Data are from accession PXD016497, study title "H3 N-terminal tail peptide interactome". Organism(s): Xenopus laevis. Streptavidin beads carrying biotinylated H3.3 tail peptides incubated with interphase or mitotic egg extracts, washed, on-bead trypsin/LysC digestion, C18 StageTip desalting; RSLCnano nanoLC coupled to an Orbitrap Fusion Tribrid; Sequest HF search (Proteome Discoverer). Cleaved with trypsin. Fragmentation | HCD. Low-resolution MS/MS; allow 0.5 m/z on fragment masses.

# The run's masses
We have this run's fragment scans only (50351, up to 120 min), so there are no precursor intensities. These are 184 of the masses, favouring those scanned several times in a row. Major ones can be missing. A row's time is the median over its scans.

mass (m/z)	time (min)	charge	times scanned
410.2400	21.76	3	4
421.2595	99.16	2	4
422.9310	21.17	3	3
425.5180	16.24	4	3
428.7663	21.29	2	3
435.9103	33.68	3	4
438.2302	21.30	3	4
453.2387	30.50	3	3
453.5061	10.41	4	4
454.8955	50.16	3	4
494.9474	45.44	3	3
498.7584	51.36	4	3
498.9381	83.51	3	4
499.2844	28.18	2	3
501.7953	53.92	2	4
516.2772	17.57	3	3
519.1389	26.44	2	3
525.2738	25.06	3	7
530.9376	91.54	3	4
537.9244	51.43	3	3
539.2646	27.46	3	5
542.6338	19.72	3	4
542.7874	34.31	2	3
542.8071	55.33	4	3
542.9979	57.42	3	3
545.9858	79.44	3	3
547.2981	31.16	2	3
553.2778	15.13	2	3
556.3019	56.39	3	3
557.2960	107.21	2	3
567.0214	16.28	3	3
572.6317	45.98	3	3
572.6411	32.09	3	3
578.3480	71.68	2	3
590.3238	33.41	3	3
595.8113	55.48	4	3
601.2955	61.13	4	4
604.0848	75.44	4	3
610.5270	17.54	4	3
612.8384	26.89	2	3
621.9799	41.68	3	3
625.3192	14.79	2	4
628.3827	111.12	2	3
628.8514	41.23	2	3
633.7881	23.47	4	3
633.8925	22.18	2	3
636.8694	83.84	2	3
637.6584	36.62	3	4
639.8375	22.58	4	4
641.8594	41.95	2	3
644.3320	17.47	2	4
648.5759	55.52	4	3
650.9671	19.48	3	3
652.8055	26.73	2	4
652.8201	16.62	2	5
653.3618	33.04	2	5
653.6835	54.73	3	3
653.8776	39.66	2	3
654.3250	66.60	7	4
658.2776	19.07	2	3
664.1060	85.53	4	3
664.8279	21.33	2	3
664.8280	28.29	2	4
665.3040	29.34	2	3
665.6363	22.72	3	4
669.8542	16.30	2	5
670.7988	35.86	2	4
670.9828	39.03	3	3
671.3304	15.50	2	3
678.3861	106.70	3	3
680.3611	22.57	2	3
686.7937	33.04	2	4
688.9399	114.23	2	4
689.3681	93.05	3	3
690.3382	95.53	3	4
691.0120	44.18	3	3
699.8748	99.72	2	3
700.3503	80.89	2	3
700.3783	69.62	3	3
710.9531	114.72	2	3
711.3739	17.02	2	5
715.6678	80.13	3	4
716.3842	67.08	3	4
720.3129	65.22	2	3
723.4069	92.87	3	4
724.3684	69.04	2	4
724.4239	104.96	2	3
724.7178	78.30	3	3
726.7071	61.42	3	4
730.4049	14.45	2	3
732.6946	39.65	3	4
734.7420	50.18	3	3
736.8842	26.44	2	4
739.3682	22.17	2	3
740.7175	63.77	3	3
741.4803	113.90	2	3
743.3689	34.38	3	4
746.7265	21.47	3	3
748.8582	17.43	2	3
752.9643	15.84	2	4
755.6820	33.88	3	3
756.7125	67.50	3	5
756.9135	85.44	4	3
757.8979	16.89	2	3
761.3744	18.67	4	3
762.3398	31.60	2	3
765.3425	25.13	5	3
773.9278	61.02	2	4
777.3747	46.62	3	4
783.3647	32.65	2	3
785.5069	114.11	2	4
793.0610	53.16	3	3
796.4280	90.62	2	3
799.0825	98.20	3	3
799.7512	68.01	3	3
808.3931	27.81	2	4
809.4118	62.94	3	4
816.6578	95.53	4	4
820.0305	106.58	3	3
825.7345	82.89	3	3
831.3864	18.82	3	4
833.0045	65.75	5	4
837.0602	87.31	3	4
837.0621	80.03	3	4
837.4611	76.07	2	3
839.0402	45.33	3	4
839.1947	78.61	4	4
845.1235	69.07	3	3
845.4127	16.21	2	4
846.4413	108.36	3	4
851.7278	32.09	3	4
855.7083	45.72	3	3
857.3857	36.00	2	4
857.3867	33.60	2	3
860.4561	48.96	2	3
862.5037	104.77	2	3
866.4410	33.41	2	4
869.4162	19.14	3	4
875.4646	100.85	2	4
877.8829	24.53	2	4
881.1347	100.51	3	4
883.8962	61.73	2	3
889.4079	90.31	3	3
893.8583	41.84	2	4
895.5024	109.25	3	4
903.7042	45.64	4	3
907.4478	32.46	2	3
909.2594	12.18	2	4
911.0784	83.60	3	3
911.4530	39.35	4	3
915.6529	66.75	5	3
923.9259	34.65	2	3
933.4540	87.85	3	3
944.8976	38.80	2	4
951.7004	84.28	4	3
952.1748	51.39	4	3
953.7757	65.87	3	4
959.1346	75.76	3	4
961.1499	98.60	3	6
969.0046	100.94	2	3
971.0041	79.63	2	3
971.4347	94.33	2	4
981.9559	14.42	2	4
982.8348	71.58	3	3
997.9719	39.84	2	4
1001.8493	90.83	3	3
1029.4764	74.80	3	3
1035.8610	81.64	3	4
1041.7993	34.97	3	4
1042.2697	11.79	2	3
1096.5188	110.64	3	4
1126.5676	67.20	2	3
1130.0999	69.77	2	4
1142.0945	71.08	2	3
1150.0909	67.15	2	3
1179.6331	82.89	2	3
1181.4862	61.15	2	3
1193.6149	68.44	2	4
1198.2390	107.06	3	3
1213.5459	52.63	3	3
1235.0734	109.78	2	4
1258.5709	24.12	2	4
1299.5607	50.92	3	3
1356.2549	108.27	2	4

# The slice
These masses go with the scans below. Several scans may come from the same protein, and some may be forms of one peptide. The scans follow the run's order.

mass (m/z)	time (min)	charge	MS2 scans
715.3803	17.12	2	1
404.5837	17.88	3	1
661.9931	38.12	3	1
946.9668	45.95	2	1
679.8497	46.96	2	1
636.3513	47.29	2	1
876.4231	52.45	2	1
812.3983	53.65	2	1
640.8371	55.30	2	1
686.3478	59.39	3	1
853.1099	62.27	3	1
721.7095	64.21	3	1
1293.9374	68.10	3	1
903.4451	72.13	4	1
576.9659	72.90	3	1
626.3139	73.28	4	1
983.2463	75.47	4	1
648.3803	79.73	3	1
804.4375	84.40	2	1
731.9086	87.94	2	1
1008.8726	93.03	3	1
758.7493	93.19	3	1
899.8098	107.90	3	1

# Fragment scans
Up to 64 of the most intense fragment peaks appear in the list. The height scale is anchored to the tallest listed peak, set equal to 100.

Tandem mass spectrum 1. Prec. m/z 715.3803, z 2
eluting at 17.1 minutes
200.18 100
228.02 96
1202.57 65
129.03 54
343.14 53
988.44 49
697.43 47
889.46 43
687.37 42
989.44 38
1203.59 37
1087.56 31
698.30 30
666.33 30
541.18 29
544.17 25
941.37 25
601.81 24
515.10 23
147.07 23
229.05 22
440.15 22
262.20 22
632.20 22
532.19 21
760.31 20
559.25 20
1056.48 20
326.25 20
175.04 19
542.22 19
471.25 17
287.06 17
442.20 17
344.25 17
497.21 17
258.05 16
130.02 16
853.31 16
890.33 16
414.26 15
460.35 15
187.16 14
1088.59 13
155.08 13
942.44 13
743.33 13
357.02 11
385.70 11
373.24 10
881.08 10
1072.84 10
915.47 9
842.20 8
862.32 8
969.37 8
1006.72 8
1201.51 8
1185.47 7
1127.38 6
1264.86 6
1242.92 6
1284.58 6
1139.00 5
Assigned peaks:
| m/z | ion |
|---|---|
| 147.07 | y1 +K |
| 262.20 | y2 +D |
| 632.20 | y5 +EKI |
| 760.31 | y6 +Q |
| 889.46 | y7 +E |
| 988.44 | y8 +V |
| 1087.56 | y9 +V |
| 544.17 | y9²⁺ |
| 1202.57 | y10 +D |
| 601.81 | y10²⁺ |
| 228.02 | b2 +NL |
| 343.14 | b3 +D |
| 442.20 | b4 +V |
| 541.18 | b5 +V |
| 129.03 | y1-H2O |
| 743.33 | y6-NH3 |
| 1185.47 | y10-NH3 |
| 200.18 | a2 |
| 414.26 | a4 |
| 890.33 | y7+i |
| 989.44 | y8+i |
| 1088.59 | y9+i |
| 1203.59 | y10+i |
Assignment: NLDVVEQEKIDK (prob. 99%)
Source protein: Alpha-enolase (eno1, P08734) (or a close relative)

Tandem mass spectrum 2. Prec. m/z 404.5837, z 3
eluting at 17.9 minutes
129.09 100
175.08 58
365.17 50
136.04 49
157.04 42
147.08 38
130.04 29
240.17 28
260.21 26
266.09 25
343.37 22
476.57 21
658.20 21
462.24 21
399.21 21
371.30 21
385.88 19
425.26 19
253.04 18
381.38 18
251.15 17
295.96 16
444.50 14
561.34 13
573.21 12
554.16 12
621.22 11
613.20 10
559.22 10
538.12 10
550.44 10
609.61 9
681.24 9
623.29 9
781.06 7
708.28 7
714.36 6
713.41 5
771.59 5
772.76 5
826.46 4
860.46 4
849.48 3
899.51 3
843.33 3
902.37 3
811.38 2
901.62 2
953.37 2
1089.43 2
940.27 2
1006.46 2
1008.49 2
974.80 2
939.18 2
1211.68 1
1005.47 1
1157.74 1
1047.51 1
Assigned peaks:
| m/z | ion |
|---|---|
| 147.08 | y1 +K |
| 260.21 | y2 +L |
| 462.24 | y4 +SD |
| 561.34 | y5 +V |
| 771.59 | y7 +IP |
| 899.51 | y8 +K |
| 343.37 | y9³⁺ +Q |
| 476.57 | b9²⁺ |
| 129.09 | y1-H2O |
| 157.04 | a2 |
Assignment: ALQKIPVSDLK (prob. 99%)
Source protein: Peptide-N(4)-(N-acetyl-beta-glucosaminyl)asparagine amidase (XELAEV_18031057mg, A0A974HFE3)

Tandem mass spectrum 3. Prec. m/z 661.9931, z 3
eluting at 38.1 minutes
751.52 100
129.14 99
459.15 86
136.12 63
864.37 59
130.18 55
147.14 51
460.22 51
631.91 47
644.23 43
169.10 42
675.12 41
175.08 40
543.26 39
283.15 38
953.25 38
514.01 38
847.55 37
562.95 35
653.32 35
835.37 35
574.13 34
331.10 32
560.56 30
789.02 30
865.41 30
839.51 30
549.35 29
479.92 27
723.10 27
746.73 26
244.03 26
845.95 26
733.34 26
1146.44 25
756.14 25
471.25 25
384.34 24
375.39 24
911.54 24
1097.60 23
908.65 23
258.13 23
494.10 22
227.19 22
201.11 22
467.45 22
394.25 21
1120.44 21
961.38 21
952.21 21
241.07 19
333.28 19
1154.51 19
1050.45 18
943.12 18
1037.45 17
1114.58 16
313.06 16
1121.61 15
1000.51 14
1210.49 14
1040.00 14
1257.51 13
Assigned peaks: no ion series assigned
Assignment: no peptide assigned

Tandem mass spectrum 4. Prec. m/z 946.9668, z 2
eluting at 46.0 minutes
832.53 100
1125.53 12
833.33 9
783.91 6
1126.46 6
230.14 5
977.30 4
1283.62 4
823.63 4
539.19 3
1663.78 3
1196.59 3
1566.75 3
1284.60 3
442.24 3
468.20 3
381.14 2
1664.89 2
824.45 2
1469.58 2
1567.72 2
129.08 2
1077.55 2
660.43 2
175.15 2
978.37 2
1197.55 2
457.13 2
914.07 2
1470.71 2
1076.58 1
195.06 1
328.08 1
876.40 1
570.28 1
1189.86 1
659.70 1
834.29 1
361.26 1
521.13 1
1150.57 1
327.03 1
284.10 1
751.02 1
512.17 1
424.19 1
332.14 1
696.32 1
Assigned peaks:
| m/z | ion |
|---|---|
| 175.15 | y1 +R |
| 442.24 | y4 +PGL |
| 570.28 | y5 +Q |
| 1125.53 | y10 |
| 1196.59 | y11 +A |
| 1283.62 | y12 +S |
| 1469.58 | y13 +W |
| 1566.75 | y14 +P |
| 783.91 | y14²⁺ |
| 1663.78 | y15 +P |
| 832.53 | y15²⁺ |
| 230.14 | b2 +TQ |
| 823.63 | y15-H2O²⁺ |
| 1126.46 | y10+i |
| 1197.55 | y11+i |
| 1284.60 | y12+i |
| 1470.71 | y13+i |
| 1567.72 | y14+i |
| 1664.89 | y15+i |
Assignment: TQPPWSAPNTNEQPGLR (prob. 99%)
Source protein: Cysteine--tRNA ligase, cytoplasmic (cars1, Q7ZWR2)

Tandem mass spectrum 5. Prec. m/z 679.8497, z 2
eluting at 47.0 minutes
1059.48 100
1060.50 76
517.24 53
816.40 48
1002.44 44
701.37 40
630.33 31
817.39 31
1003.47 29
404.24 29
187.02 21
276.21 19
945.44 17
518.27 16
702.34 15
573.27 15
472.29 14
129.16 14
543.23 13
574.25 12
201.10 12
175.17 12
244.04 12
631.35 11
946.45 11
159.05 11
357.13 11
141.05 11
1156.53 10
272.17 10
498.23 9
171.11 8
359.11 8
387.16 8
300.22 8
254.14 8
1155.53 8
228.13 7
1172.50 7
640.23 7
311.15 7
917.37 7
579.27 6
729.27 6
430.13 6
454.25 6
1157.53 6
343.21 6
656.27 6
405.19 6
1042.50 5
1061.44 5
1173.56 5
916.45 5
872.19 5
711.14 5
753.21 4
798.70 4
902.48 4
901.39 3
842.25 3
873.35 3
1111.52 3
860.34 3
Assigned peaks:
| m/z | ion |
|---|---|
| 175.17 | y1 +R |
| 276.21 | y2 +T |
| 404.24 | y3 +Q |
| 517.24 | y4 +L |
| 630.33 | y5 +I |
| 701.37 | y6 +A |
| 816.40 | y7 +D |
| 945.44 | y8 +E |
| 1002.44 | y9 +G |
| 1059.48 | y10 +G |
| 1172.50 | y11 +L |
| 187.02 | b2 +AD |
| 300.22 | b3 +L |
| 357.13 | b4 +G |
| 543.23 | b6 +GE |
| 729.27 | b8 +DA |
| 842.25 | b9 +I |
| 387.16 | y3-NH3 |
| 1042.50 | y10-NH3 |
| 1155.53 | y11-NH3 |
| 640.23 | b7-H2O |
| 159.05 | a2 |
| 272.17 | a3 |
| 1156.53 | a12 |
| 405.19 | y3+i |
| 518.27 | y4+i |
| 631.35 | y5+i |
| 702.34 | y6+i |
| 817.39 | y7+i |
| 946.45 | y8+i |
| 1003.47 | y9+i |
| 1060.50 | y10+i |
| 1173.56 | y11+i |
Assignment: ADLGGEDAILQTR (prob. 99%)
Source protein: Ubiquitin-like-conjugating enzyme ATG3 (atg3.L, A0A8J1M8M3)

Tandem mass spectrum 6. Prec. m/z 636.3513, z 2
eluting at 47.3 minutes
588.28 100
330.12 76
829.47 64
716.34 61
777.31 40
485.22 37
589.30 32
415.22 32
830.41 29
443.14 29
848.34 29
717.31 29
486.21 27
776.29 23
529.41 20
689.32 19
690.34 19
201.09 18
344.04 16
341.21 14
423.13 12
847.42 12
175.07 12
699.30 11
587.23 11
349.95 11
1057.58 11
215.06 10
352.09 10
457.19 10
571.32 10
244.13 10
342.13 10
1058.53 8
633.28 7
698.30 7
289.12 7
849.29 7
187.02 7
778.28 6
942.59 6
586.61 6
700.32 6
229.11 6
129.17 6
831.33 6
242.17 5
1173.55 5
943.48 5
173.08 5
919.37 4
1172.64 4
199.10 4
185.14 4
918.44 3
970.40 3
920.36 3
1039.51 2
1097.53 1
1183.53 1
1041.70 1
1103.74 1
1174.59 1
Assigned peaks:
| m/z | ion |
|---|---|
| 175.07 | y1 +R |
| 587.23 | y5 |
| 829.47 | y7 +EI |
| 942.59 | y8 +I |
| 330.12 | b3 +TEV |
| 443.14 | b4 +I |
| 1097.53 | b10 |
| 229.11 | y2-NH3 |
| 415.22 | y7²⁺ or a4 |
| 830.41 | y7+i |
| 943.48 | y8+i |
Assignment: TEVIEINVQAR (prob. 35%); or TEVIIENVQAR (prob. 20%); or KSLQDEVIPSR (prob. 5%)
Source protein: Ig-like domain-containing protein (XELAEV_18025468mg, A0A974D0U6), if the peptide is right

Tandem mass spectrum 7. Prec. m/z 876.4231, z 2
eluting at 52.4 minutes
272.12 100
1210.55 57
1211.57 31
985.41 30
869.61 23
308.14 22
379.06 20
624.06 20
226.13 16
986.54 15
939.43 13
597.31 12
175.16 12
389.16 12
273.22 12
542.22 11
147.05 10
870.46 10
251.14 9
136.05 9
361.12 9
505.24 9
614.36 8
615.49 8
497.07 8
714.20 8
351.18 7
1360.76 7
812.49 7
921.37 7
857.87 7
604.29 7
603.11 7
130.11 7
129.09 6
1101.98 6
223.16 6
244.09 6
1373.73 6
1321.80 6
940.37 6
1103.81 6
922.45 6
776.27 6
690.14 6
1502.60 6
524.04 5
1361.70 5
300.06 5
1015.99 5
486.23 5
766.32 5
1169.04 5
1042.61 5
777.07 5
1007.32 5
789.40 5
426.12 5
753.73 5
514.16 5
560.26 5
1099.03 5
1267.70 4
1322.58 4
Assigned peaks:
| m/z | ion |
|---|---|
| 175.16 | y1 +R |
| 272.12 | y2 +P |
| 597.31 | y5 +PLD |
| 985.41 | y8 +PYQ |
| 1210.55 | y10 +PQ |
| 1373.73 | y11 +Y |
| 251.14 | b2 +SY |
| 308.14 | b3 +G |
| 379.06 | b4 +A |
| 542.22 | b5 +Y |
| 361.12 | b4-H2O |
| 223.16 | a2 |
| 351.18 | a4 |
| 514.16 | a5 |
| 136.05 | imm(Y) |
| 986.54 | y8+i |
| 1211.57 | y10+i |
Assignment: SYGAYPQPYQPLDPR (prob. 99%)
Source protein: Protein transport protein sec16 (sec16a.S, A0A8J0TMI3)

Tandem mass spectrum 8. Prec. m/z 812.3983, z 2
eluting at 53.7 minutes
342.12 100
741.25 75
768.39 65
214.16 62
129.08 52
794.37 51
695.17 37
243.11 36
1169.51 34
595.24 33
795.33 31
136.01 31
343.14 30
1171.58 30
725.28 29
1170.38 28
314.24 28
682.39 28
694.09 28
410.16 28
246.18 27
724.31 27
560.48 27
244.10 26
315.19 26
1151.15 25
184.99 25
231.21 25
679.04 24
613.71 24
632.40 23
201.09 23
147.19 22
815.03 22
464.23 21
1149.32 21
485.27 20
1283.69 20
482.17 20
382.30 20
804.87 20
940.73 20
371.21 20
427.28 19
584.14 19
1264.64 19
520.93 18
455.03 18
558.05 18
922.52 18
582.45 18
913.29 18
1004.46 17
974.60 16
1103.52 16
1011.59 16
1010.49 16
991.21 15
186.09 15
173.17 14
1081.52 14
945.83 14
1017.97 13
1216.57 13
Assigned peaks:
| m/z | ion |
|---|---|
| 147.19 | y1 +K |
| 482.17 | y4 +EAC(+31.99) |
| 595.24 | y5 +L |
| 682.39 | y6 +S |
| 1169.51 | y11 |
| 214.16 | b2 +VN |
| 342.12 | b3 +Q |
| 129.08 | y1-H2O |
| 314.24 | a3 |
| 427.28 | a4 |
| 1011.59 | y9 or b10-H2O |
| 1170.38 | y11+i |
Assignment: VNQIGTVTESLEAC(+31.99)K (prob. 85%)
Source protein: Alpha-enolase (eno1, P08734)

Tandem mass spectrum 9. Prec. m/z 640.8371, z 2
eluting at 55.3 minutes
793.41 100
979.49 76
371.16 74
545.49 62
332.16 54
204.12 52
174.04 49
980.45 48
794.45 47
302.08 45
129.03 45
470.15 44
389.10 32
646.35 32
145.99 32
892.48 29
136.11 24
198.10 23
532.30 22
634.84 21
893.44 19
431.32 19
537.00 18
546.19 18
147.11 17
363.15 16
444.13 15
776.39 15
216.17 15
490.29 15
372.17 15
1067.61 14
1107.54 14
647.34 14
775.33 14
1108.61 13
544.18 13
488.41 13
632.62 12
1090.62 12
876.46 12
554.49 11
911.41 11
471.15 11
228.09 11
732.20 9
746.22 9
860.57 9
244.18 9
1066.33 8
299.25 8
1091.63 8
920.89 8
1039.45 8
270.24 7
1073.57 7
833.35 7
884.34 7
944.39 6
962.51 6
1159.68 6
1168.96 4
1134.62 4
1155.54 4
Assigned peaks:
| m/z | ion |
|---|---|
| 147.11 | y1 +K |
| 204.12 | y2 +G |
| 332.16 | y3 +K |
| 431.32 | y4 +V |
| 532.30 | y5 +T |
| 646.35 | y6 +N |
| 793.41 | y7 +F |
| 892.48 | y8 +V |
| 979.49 | y9 +S |
| 490.29 | y9²⁺ |
| 1107.54 | y10 +Q |
| 554.49 | y10²⁺ |
| 174.04 | b1 +(+42.01)-M |
| 302.08 | b2 +Q |
| 389.10 | b3 +S |
| 1134.62 | b10 |
| 129.03 | y1-H2O |
| 776.39 | y7-NH3 |
| 962.51 | y9-NH3 |
| 1090.62 | y10-NH3 |
| 371.16 | b3-H2O |
| 470.15 | b4-H2O |
| 732.20 | b6-NH3 |
| 833.35 | b7-NH3 |
| 145.99 | a1 |
| 647.34 | y6+i |
| 794.45 | y7+i |
| 893.44 | y8+i |
| 980.45 | y9+i |
| 1091.63 | y10-NH3+i |
Assignment: (+42.01)-MQSVFNTVKGK (prob. 99%)
Source protein: Ubiquitin-like-conjugating enzyme ATG3 (atg3.L, A0A8J1M8M3)

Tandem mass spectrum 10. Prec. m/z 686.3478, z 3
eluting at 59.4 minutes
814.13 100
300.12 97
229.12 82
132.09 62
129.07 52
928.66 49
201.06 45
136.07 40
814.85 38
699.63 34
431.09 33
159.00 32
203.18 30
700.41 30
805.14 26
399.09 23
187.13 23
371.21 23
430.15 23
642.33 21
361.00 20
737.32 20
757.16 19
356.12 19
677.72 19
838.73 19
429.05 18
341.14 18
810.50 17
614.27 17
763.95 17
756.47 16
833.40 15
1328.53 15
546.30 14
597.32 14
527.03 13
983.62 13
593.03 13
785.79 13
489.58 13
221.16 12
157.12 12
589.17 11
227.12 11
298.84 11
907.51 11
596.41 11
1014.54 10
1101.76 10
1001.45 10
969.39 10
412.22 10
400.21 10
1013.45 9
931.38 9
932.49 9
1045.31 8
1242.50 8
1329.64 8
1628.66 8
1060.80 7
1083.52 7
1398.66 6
Assigned peaks:
| m/z | ion |
|---|---|
| 132.09 | y1 +I |
| 203.18 | y2 +A |
| 431.09 | y4 +ID |
| 546.30 | y5 +D |
| 229.12 | b2 +VE |
| 300.12 | b3 +A |
| 399.09 | b4 +V |
| 614.27 | b6 +KS |
| 356.12 | b7²⁺ +P |
| 810.50 | b8 +V |
| 642.33 | b12²⁺ |
| 1398.66 | b13 +D |
| 699.63 | b13²⁺ |
| 756.47 | b14²⁺ +I |
| 814.13 | b15²⁺ +D |
| 596.41 | b6-H2O |
| 597.32 | b6-NH3 |
| 907.51 | b9-H2O |
| 201.06 | a2 |
| 371.21 | a4 |
Assignment: VEAVKSPVDKDDDIDIDAI (prob. 99%)
Source protein: Eukaryotic translation initiation factor 5 (eif5.S, Q8AVM2)

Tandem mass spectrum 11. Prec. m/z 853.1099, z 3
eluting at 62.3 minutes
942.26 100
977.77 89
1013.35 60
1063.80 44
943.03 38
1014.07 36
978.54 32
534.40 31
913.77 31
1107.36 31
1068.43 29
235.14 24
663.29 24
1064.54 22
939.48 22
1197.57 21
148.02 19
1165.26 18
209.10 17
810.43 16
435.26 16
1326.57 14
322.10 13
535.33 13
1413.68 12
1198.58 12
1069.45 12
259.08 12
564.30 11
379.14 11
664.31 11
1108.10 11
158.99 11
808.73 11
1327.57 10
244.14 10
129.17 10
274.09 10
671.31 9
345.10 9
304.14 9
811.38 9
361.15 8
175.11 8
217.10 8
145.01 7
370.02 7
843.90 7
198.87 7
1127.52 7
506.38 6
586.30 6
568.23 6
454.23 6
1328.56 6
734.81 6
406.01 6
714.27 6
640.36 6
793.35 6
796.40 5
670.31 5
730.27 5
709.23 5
Assigned peaks:
| m/z | ion |
|---|---|
| 175.11 | y1 +R |
| 796.40 | y8 |
| 671.31 | y12²⁺ |
| 734.81 | y13²⁺ +Q |
| 808.73 | y14²⁺ +F |
| 913.77 | y16²⁺ +PL |
| 942.26 | y17²⁺ +G |
| 977.77 | y18²⁺ +A |
| 1013.35 | y19²⁺ +A |
| 1063.80 | y20²⁺ +T |
| 1107.36 | y21²⁺ +S |
| 158.99 | b2 +TG |
| 345.10 | b4 +AD |
| 586.30 | b7-H2O |
| 714.27 | b9-H2O |
Assignment: TGADSTAAGPLFQQRPYPSPGAVLR (prob. 98%)
Source protein: Polyglutamine-binding protein 1 (XELAEV_18038124mg, A0A974H6N4)

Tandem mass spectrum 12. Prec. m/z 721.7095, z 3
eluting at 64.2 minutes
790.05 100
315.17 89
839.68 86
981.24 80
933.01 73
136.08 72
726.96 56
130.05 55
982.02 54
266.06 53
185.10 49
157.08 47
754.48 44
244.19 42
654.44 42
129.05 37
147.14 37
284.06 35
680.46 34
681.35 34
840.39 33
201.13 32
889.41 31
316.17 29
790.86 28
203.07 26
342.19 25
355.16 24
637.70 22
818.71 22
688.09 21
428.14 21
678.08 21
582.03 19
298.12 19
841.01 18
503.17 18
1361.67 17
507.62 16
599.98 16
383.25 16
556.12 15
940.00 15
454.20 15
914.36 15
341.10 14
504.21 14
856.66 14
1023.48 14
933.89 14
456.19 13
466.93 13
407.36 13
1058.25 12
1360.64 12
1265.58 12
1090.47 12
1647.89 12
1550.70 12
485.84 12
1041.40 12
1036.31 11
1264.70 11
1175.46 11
Assigned peaks:
| m/z | ion |
|---|---|
| 147.14 | y1 +K |
| 315.17 | y3 +PA |
| 503.17 | y5 +GM |
| 1360.64 | y13 |
| 754.48 | y14²⁺ +F |
| 790.05 | y15²⁺ +A |
| 839.68 | y16²⁺ +V |
| 889.41 | y17²⁺ +V |
| 981.24 | y19²⁺ +PS |
| 654.44 | y19³⁺ |
| 688.09 | y20³⁺ +T |
| 203.07 | b2 +TT |
| 129.05 | y1-H2O |
| 298.12 | y3-NH3 |
| 428.14 | y4-H2O |
| 185.10 | b2-H2O |
| 637.70 | y12²⁺ or b13-H2O²⁺ |
Assignment: TTPSVVAFSSEGERLVGMPAK (prob. 99%)
Source protein: Stress-70 protein, mitochondrial (hspa9.L, Q7ZX77)

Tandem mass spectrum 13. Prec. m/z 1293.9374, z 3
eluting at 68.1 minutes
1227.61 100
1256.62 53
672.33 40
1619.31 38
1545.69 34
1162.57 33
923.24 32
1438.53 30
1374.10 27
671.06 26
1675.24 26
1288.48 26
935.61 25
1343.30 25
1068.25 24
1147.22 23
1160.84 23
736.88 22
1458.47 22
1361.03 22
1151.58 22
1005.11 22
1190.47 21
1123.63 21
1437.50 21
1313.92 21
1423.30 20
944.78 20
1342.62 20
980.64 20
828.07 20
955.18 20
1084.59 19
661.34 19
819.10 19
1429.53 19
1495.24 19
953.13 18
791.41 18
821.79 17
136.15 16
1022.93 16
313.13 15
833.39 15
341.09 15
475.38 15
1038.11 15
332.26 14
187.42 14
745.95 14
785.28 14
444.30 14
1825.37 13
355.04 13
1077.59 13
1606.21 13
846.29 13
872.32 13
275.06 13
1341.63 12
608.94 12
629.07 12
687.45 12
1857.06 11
Assigned peaks:
| m/z | ion |
|---|---|
| 661.34 | y6 |
| 1341.63 | y12 |
| 1374.10 | y24²⁺ |
| 1438.53 | y25²⁺ +E |
| 791.41 | b7 |
| 821.79 | b14²⁺ |
| 1857.06 | b16 +SQ |
| 1437.50 | b25²⁺ |
| 1675.24 | y29-H2O²⁺ |
| 1227.61 | y32³⁺ or y11-NH3 |
| 1256.62 | y33³⁺ or y22-H2O²⁺ |
| 1545.69 | y14 or b27²⁺ |
| 136.15 | imm(Y) |
Assignment: ISPSQMFTLETDKYSQFDESGFPTHDTEGKELSK (prob. 90%)
Source protein: Cysteine--tRNA ligase, cytoplasmic (cars1, Q7ZWR2)

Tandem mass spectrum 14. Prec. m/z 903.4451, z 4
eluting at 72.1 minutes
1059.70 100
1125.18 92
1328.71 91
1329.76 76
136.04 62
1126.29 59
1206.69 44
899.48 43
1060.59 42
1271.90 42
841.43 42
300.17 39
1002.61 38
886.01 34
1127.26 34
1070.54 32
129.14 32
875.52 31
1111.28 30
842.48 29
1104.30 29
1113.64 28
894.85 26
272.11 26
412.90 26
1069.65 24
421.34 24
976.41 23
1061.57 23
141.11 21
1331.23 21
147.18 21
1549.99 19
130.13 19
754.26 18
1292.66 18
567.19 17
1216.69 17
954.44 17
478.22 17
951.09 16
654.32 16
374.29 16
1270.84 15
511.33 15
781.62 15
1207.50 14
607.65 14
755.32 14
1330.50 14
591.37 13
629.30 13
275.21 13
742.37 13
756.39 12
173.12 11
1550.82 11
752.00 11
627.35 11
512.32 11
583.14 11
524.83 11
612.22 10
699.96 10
Assigned peaks:
| m/z | ion |
|---|---|
| 147.18 | y1 +K |
| 275.21 | y2 +K |
| 374.29 | y3 +V |
| 511.33 | y4 +H |
| 478.22 | y8²⁺ |
| 1070.54 | y9 +D |
| 300.17 | b2 +LW |
| 781.62 | b12²⁺ |
| 1002.61 | b16²⁺ |
| 1059.70 | b17²⁺ +N |
| 1125.18 | b18²⁺ +M |
| 1206.69 | b19²⁺ +Y |
| 1328.71 | b21²⁺ +ED |
| 129.14 | y1-H2O |
| 272.11 | a2 |
| 136.04 | imm(Y) |
Assignment: LWLFGYDEQRRPLTVENMYEDISQ(+0.98)DHVKK (prob. 60%); or LWLFGYDEQRRPLTVENMYEDISQDHVKK isolated at M+1 (prob. 10%); or LWLFGYDEQRRPLTVEN(+0.98)MYEDISQDHVKK (prob. 10%)
Source protein: a variant or close relative of Ubiquitin-like-conjugating enzyme ATG3 (atg3.L, A0A8J1M8M3), if the peptide is right

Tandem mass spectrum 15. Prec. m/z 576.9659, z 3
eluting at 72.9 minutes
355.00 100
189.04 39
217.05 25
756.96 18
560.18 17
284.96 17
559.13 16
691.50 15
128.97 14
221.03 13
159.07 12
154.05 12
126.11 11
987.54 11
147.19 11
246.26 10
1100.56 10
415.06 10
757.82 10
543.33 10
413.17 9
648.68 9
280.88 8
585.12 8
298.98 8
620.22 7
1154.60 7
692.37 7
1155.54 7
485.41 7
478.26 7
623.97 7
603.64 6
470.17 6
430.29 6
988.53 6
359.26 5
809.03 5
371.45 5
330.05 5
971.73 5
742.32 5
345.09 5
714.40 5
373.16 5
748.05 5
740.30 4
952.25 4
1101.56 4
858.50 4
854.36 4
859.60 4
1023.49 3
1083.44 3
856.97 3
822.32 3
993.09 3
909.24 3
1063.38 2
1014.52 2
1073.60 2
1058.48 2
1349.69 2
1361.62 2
Assigned peaks:
| m/z | ion |
|---|---|
| 147.19 | y1 +K |
| 246.26 | y2 +V |
| 359.26 | y3 +I |
| 430.29 | y4 +A |
| 543.33 | y5 +L |
| 858.50 | y8 +DSL |
| 987.54 | y9 +E |
| 1100.56 | y10 +L |
| 691.50 | y13²⁺ +SGH |
| 756.96 | y14²⁺ +M |
| 217.05 | b2 +SE |
| 128.97 | y1-H2O |
| 330.05 | b3-H2O |
| 189.04 | a2 |
| 413.17 | y4-NH3 or y11³⁺ |
| 988.53 | y9+i |
| 1101.56 | y10+i |
Assignment: SEMSGHLEDSLLAIVK (prob. 99%)
Source protein: Annexin (anxa4.L, Q90X16)

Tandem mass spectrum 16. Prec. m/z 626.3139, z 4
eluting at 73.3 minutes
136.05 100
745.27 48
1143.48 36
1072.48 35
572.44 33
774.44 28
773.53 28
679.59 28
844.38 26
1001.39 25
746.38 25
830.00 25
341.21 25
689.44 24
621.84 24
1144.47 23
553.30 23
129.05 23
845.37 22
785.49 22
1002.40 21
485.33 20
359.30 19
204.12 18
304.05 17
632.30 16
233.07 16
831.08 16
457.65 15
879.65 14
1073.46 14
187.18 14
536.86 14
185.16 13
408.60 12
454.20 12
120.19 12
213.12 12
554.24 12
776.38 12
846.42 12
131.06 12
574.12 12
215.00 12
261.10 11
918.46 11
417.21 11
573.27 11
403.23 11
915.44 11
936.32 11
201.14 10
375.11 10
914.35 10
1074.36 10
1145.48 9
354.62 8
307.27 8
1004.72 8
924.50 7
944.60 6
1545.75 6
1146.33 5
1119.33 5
Assigned peaks:
| m/z | ion |
|---|---|
| 204.12 | y2 +GK |
| 785.49 | y6 |
| 914.35 | y7 +E |
| 457.65 | y7²⁺ |
| 1001.39 | y8 +S |
| 1072.48 | y9 +A |
| 536.86 | y9²⁺ |
| 1143.48 | y10 +A |
| 572.44 | y10²⁺ |
| 679.59 | y12²⁺ +DV |
| 1545.75 | y14 +GM |
| 773.53 | y14²⁺ |
| 830.00 | y15²⁺ +I |
| 879.65 | y16²⁺ +V |
| 936.32 | y17²⁺ +I |
| 129.05 | b2 +AG |
| 632.30 | b6 |
| 844.38 | b8 +IV |
| 745.27 | b7 or y13²⁺ |
| 120.19 | imm(F) |
| 136.05 | imm(Y) |
| 1073.46 | y9+i |
| 1144.47 | y10+i |
Assignment: AGYPDKIVIGMDVAASEFYRDGK (prob. 99%)
Source protein: Alpha-enolase (eno1, P08734)

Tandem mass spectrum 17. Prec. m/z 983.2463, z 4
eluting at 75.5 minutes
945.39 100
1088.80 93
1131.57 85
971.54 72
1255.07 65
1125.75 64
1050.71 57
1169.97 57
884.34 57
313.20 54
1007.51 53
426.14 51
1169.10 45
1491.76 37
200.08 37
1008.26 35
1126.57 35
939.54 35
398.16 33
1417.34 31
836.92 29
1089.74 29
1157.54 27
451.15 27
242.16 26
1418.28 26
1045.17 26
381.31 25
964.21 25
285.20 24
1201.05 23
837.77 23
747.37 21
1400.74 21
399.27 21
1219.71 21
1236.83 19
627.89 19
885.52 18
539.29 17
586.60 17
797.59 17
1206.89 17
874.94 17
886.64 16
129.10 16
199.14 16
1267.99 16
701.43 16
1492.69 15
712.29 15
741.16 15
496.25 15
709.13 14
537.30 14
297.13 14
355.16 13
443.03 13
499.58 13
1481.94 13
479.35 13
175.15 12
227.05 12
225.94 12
Assigned peaks:
| m/z | ion |
|---|---|
| 175.15 | y1 +R |
| 747.37 | y6 |
| 884.34 | y7 +H |
| 443.03 | y7²⁺ |
| 1125.75 | y9 +QI |
| 1255.07 | y22²⁺ |
| 836.92 | y22³⁺ |
| 1417.34 | y25²⁺ +PID |
| 945.39 | y25³⁺ |
| 1481.94 | y26²⁺ +E |
| 1007.51 | y27³⁺ +G |
| 1088.80 | y29³⁺ +DE |
| 1206.89 | y32³⁺ +LLQ |
| 1267.99 | y34³⁺ +AL |
| 129.10 | b2 +GA |
| 200.08 | b3 +A |
| 313.20 | b4 +L |
| 426.14 | b5 +L |
| 539.29 | b6 +L |
| 285.20 | a4 |
| 1131.57 | y30³⁺ or b22-H2O²⁺ |
| 1169.10 | b23²⁺ or y31³⁺ |
| 885.52 | y7+i |
| 1126.57 | y9+i |
Assignment: GAALLLQDEGEPIDTREPLSSSGPNEQQIHLQSMLR (prob. 90%)
Source protein: Protein phosphatase Slingshot homolog (ssh, Q6IVY4)

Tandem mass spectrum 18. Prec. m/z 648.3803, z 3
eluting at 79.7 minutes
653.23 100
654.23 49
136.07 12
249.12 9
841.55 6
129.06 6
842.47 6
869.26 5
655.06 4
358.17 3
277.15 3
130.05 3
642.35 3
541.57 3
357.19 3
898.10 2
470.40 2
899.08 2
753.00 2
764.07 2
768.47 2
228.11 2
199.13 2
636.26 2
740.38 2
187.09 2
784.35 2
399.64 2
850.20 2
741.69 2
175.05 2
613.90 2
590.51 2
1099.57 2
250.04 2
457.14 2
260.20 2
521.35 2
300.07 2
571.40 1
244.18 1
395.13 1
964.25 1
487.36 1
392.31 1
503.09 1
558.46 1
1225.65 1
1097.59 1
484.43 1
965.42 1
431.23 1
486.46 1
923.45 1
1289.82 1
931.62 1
Assigned peaks:
| m/z | ion |
|---|---|
| 841.55 | y7 |
| 129.06 | y1-H2O |
| 642.35 | parent-H2O³⁺ |
Assignment: EKLDCKANSLEIIIILK (prob. 90%)
Source protein: Peptide-N(4)-(N-acetyl-beta-glucosaminyl)asparagine amidase (XELAEV_18031057mg, A0A974HFE3)

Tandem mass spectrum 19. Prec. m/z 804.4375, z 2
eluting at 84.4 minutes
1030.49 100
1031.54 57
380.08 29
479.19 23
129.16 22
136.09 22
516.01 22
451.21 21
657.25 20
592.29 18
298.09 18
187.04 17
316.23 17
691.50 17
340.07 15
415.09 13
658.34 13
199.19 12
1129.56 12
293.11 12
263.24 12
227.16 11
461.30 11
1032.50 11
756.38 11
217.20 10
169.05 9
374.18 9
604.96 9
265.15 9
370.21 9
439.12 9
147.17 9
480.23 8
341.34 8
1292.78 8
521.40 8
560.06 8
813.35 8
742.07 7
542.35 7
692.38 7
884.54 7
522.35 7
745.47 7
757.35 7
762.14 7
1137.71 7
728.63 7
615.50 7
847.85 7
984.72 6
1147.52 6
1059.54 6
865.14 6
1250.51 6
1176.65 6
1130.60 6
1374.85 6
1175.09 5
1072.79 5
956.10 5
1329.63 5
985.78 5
Assigned peaks:
| m/z | ion |
|---|---|
| 147.17 | y1 +K |
| 374.18 | y3 +VQ |
| 521.40 | y4 +F |
| 592.29 | y5 +A |
| 691.50 | y6 +V |
| 1030.49 | y9 +PEI |
| 516.01 | y9²⁺ |
| 1129.56 | y10 +V |
| 1292.78 | y11 +Y |
| 187.04 | b2 +VS |
| 316.23 | b3 +E |
| 479.19 | b4 +Y |
| 169.05 | b2-H2O |
| 298.09 | b3-H2O |
| 461.30 | b4-H2O |
| 560.06 | b5-H2O |
| 657.25 | b6-H2O |
| 451.21 | a4 |
| 1059.54 | a10 |
| 136.09 | imm(Y) |
| 480.23 | b4+i |
| 692.38 | y6+i |
| 1031.54 | y9+i |
| 1130.60 | y10+i |
Assignment: VSEYVPEIVAFVQK (prob. 99%)
Source protein: Cysteine--tRNA ligase, cytoplasmic (cars1, Q7ZWR2)

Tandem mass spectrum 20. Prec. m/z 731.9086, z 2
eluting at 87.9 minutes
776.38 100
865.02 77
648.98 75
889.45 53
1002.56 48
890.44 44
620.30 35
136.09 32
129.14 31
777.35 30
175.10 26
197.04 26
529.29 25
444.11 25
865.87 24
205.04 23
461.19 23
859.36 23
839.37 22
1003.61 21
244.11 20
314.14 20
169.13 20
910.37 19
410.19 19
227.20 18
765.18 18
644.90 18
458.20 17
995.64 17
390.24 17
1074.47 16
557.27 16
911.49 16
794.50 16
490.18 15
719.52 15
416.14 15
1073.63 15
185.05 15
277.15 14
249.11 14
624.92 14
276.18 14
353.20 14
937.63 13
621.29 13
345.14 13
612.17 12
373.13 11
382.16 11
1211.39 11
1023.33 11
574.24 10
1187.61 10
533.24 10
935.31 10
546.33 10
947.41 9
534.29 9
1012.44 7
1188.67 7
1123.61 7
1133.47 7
Assigned peaks:
| m/z | ion |
|---|---|
| 533.24 | y5 |
| 620.30 | y6 +S |
| 719.52 | y7 +V |
| 776.38 | y8 +G |
| 889.45 | y9 +L |
| 1002.56 | y10 +L |
| 1073.63 | y11 +A |
| 1187.61 | y12 +N |
| 205.04 | b2 +FG |
| 276.18 | b3 +A |
| 390.24 | b4 +N |
| 461.19 | b5 +A |
| 574.24 | b6 +L |
| 129.14 | y1-H2O |
| 373.13 | b4-NH3 |
| 444.11 | b5-NH3 |
| 557.27 | b6-NH3 |
| 546.33 | a6 |
| 621.29 | y6+i |
| 777.35 | y8+i |
| 1003.61 | y10+i |
| 1188.67 | y12+i |
Assignment: FGANALLGVSLAVCK (prob. 50%); or FGANAILGVSLAVCK (prob. 50%)
The sequence fits with Ile and with Leu.
Source protein: Alpha-enolase (eno1, P08734)

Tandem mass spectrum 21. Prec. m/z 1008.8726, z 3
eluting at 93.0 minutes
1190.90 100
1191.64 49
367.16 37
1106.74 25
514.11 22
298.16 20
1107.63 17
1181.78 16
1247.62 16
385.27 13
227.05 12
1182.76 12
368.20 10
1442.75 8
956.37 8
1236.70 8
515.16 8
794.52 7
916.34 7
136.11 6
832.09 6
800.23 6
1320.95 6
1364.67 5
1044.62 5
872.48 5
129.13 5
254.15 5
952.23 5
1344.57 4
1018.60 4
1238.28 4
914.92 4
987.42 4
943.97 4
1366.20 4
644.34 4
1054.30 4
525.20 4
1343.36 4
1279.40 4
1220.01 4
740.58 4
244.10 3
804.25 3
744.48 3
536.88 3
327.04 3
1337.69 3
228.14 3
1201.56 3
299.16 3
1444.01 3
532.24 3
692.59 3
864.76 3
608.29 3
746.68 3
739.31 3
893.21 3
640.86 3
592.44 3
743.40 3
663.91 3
Assigned peaks:
| m/z | ion |
|---|---|
| 743.40 | y6 |
| 872.48 | y7 +E |
| 536.88 | y9²⁺ +AE |
| 1201.56 | y10 +E |
| 1442.75 | y12 +QL |
| 1106.74 | y19²⁺ |
| 1190.90 | y21²⁺ +PA |
| 1247.62 | y22²⁺ +L |
| 1320.95 | y23²⁺ +F |
| 227.05 | b2 +(+42.01)-AL |
| 298.16 | b3 +A |
| 385.27 | b4 +S |
| 532.24 | b5 +F |
| 1181.78 | y21-H2O²⁺ |
| 367.16 | b4-H2O |
| 514.11 | b5-H2O or y13-H2O³⁺ |
| 368.20 | b4-H2O+i |
Assignment: (+42.01)-ALASFLPAPTQLSQDQLEAEEKLRAQK (prob. 90%)
Source protein: SNW domain-containing protein 1 (snw1.L, A0A8J0TKF2)

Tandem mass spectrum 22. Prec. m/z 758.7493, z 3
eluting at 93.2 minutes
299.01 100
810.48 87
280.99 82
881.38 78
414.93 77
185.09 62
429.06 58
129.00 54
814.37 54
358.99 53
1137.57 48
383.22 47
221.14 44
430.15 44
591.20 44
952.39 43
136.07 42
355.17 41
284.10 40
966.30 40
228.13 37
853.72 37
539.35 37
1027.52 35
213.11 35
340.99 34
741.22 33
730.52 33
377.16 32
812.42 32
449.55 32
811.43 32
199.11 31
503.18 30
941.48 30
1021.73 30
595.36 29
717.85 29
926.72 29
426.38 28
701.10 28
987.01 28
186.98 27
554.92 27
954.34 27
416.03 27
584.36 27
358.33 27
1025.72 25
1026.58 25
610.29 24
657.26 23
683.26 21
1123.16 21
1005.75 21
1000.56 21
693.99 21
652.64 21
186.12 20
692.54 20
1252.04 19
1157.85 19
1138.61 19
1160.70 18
Assigned peaks:
| m/z | ion |
|---|---|
| 539.35 | y5 |
| 810.48 | y8 +GTL |
| 881.38 | y9 +A |
| 952.39 | y10 +A |
| 683.26 | y14²⁺ |
| 213.11 | b2 +VL |
| 595.36 | b6 |
| 812.42 | b17²⁺ |
| 129.00 | y1-H2O |
| 717.85 | y15-H2O²⁺ |
| 185.09 | a2 |
| 377.16 | y7²⁺ or y3-H2O |
| 1137.57 | y12 or b11 |
| 811.43 | y8+i |
Assignment: VLPSVVVQSDIGQAAGTLGSFTK (prob. 99%)
Source protein: Sperm-associated antigen 5 (spag5.L, A0A1L8HD59)

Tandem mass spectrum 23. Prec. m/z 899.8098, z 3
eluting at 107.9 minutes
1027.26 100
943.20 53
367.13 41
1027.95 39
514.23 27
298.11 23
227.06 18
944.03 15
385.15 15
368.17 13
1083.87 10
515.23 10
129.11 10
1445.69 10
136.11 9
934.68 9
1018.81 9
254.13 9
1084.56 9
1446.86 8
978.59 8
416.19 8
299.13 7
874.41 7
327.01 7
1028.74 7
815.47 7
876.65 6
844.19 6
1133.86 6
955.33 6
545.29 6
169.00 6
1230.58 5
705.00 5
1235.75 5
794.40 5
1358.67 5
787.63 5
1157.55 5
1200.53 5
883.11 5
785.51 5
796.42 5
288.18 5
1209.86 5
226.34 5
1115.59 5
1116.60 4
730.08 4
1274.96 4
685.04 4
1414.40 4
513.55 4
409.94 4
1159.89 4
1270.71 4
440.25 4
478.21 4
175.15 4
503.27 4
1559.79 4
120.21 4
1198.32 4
Relative to scan 21, the neutral mass is about 327.19 Da lighter. Recurring here: scan 21's b2, b3 and b4. Moved by the same mass, divided by the ion's charge: that scan's y6 to 416.19 (y3 here), y7 to 545.29 (y4 here), y10 to 874.41 (y7 here), y12 to 1115.59 (y9 here), y19²⁺ to 943.20 (y16²⁺ here).
Assigned peaks:
| m/z | ion |
|---|---|
| 175.15 | y1 +R |
| 288.18 | y2 +L |
| 416.19 | y3 +K |
| 545.29 | y4 +E |
| 874.41 | y7 +EAE |
| 1115.59 | y9 +QL |
| 1230.58 | y10 +D |
| 1358.67 | y11 +Q |
| 1445.69 | y12 +S |
| 943.20 | y16²⁺ |
| 978.59 | y17²⁺ +A |
| 1027.26 | y18²⁺ +P |
| 1083.87 | y19²⁺ +L |
| 1157.55 | y20²⁺ +F |
| 1200.53 | y21²⁺ +S |
| 227.06 | b2 +(+42.01)-AL |
| 298.11 | b3 +A |
| 385.15 | b4 +S |
| 367.13 | b4-H2O |
| 514.23 | b5-H2O |
| 368.17 | b4-H2O+i |
| 515.23 | b5-H2O+i |
| 1446.86 | y12+i |
Assignment: (+42.01)-ALASFLPAPTQLSQDQLEAEEKLR (prob. 99%)
Source protein: SNW domain-containing protein 1 (snw1.L, A0A8J0TKF2)

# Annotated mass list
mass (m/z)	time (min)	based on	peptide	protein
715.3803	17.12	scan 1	NLDVVEQEKIDK	eno1 (or a close relative)
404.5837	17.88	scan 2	ALQKIPVSDLK	Peptide-N(4)-(N-acetyl-beta-glucosaminyl)asparagine amidase (A0A974HFE3)
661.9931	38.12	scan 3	unlabelled	-
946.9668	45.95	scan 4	TQPPWSAPNTNEQPGLR	cars1
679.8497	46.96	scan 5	ADLGGEDAILQTR	atg3.L
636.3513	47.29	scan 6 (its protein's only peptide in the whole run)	TEVIEINVQAR (only a guess)	Ig-like domain-containing protein (A0A974D0U6), if the peptide is right (rests on one peptide)
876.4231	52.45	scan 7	SYGAYPQPYQPLDPR	sec16a.S
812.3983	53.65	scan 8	VNQIGTVTESLEAC(+31.99)K	eno1
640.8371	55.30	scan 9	(+42.01)-MQSVFNTVKGK	atg3.L
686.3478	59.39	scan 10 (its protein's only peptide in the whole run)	VEAVKSPVDKDDDIDIDAI	eif5.S (rests on one peptide)
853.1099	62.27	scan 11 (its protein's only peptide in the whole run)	TGADSTAAGPLFQQRPYPSPGAVLR	Polyglutamine-binding protein 1 (A0A974H6N4) (rests on one peptide)
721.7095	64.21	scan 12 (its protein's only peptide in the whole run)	TTPSVVAFSSEGERLVGMPAK	hspa9.L (rests on one peptide)
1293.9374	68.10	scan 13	ISPSQMFTLETDKYSQFDESGFPTHDTEGKELSK	cars1
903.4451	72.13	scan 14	LWLFGYDEQRRPLTVENMYEDISQ(+0.98)DHVKK (uncertain)	a variant or close relative of atg3.L, if the peptide is right
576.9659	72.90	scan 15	SEMSGHLEDSLLAIVK	anxa4.L
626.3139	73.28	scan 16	AGYPDKIVIGMDVAASEFYRDGK	eno1
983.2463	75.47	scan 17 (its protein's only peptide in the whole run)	GAALLLQDEGEPIDTREPLSSSGPNEQQIHLQSMLR	ssh (rests on one peptide)
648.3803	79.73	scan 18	EKLDCKANSLEIIIILK	Peptide-N(4)-(N-acetyl-beta-glucosaminyl)asparagine amidase (A0A974HFE3)
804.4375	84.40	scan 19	VSEYVPEIVAFVQK	cars1
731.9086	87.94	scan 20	FGANALLGVSLAVCK (I or L uncertain)	eno1
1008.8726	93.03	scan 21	(+42.01)-ALASFLPAPTQLSQDQLEAEEKLRAQK	snw1.L
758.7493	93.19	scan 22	VLPSVVVQSDIGQAAGTLGSFTK	spag5.L
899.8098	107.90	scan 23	(+42.01)-ALASFLPAPTQLSQDQLEAEEKLR	snw1.L

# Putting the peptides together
- Scans 1, 8, 16 and 20: 4 peptides of Alpha-enolase (eno1, P08734). These scans cover residues 81-92, 106-120, 234-256 and 344-358 of its 434 residues. 1 of the peptides could also come from a close relative.
- Scans 2 and 18: 2 peptides of Peptide-N(4)-(N-acetyl-beta-glucosaminyl)asparagine amidase (XELAEV_18031057mg, A0A974HFE3). These scans cover residues 176-186 and 617-633 of its 635 residues.
- Scans 4, 13 and 19: 3 peptides of Cysteine--tRNA ligase, cytoplasmic (cars1, Q7ZWR2). These scans cover residues 13-29, 240-253 and 684-717 of its 747 residues.
- Scans 5 and 9: 2 peptides of Ubiquitin-like-conjugating enzyme ATG3 (atg3.L, A0A8J1M8M3). These scans cover residues 1-11 and 185-197 of its 313 residues. Scan 14 may belong here too.
- Scans 21 and 23: 2 peptides of SNW domain-containing protein 1 (snw1.L, A0A8J0TKF2). These scans cover residues 31-57 of its 564 residues.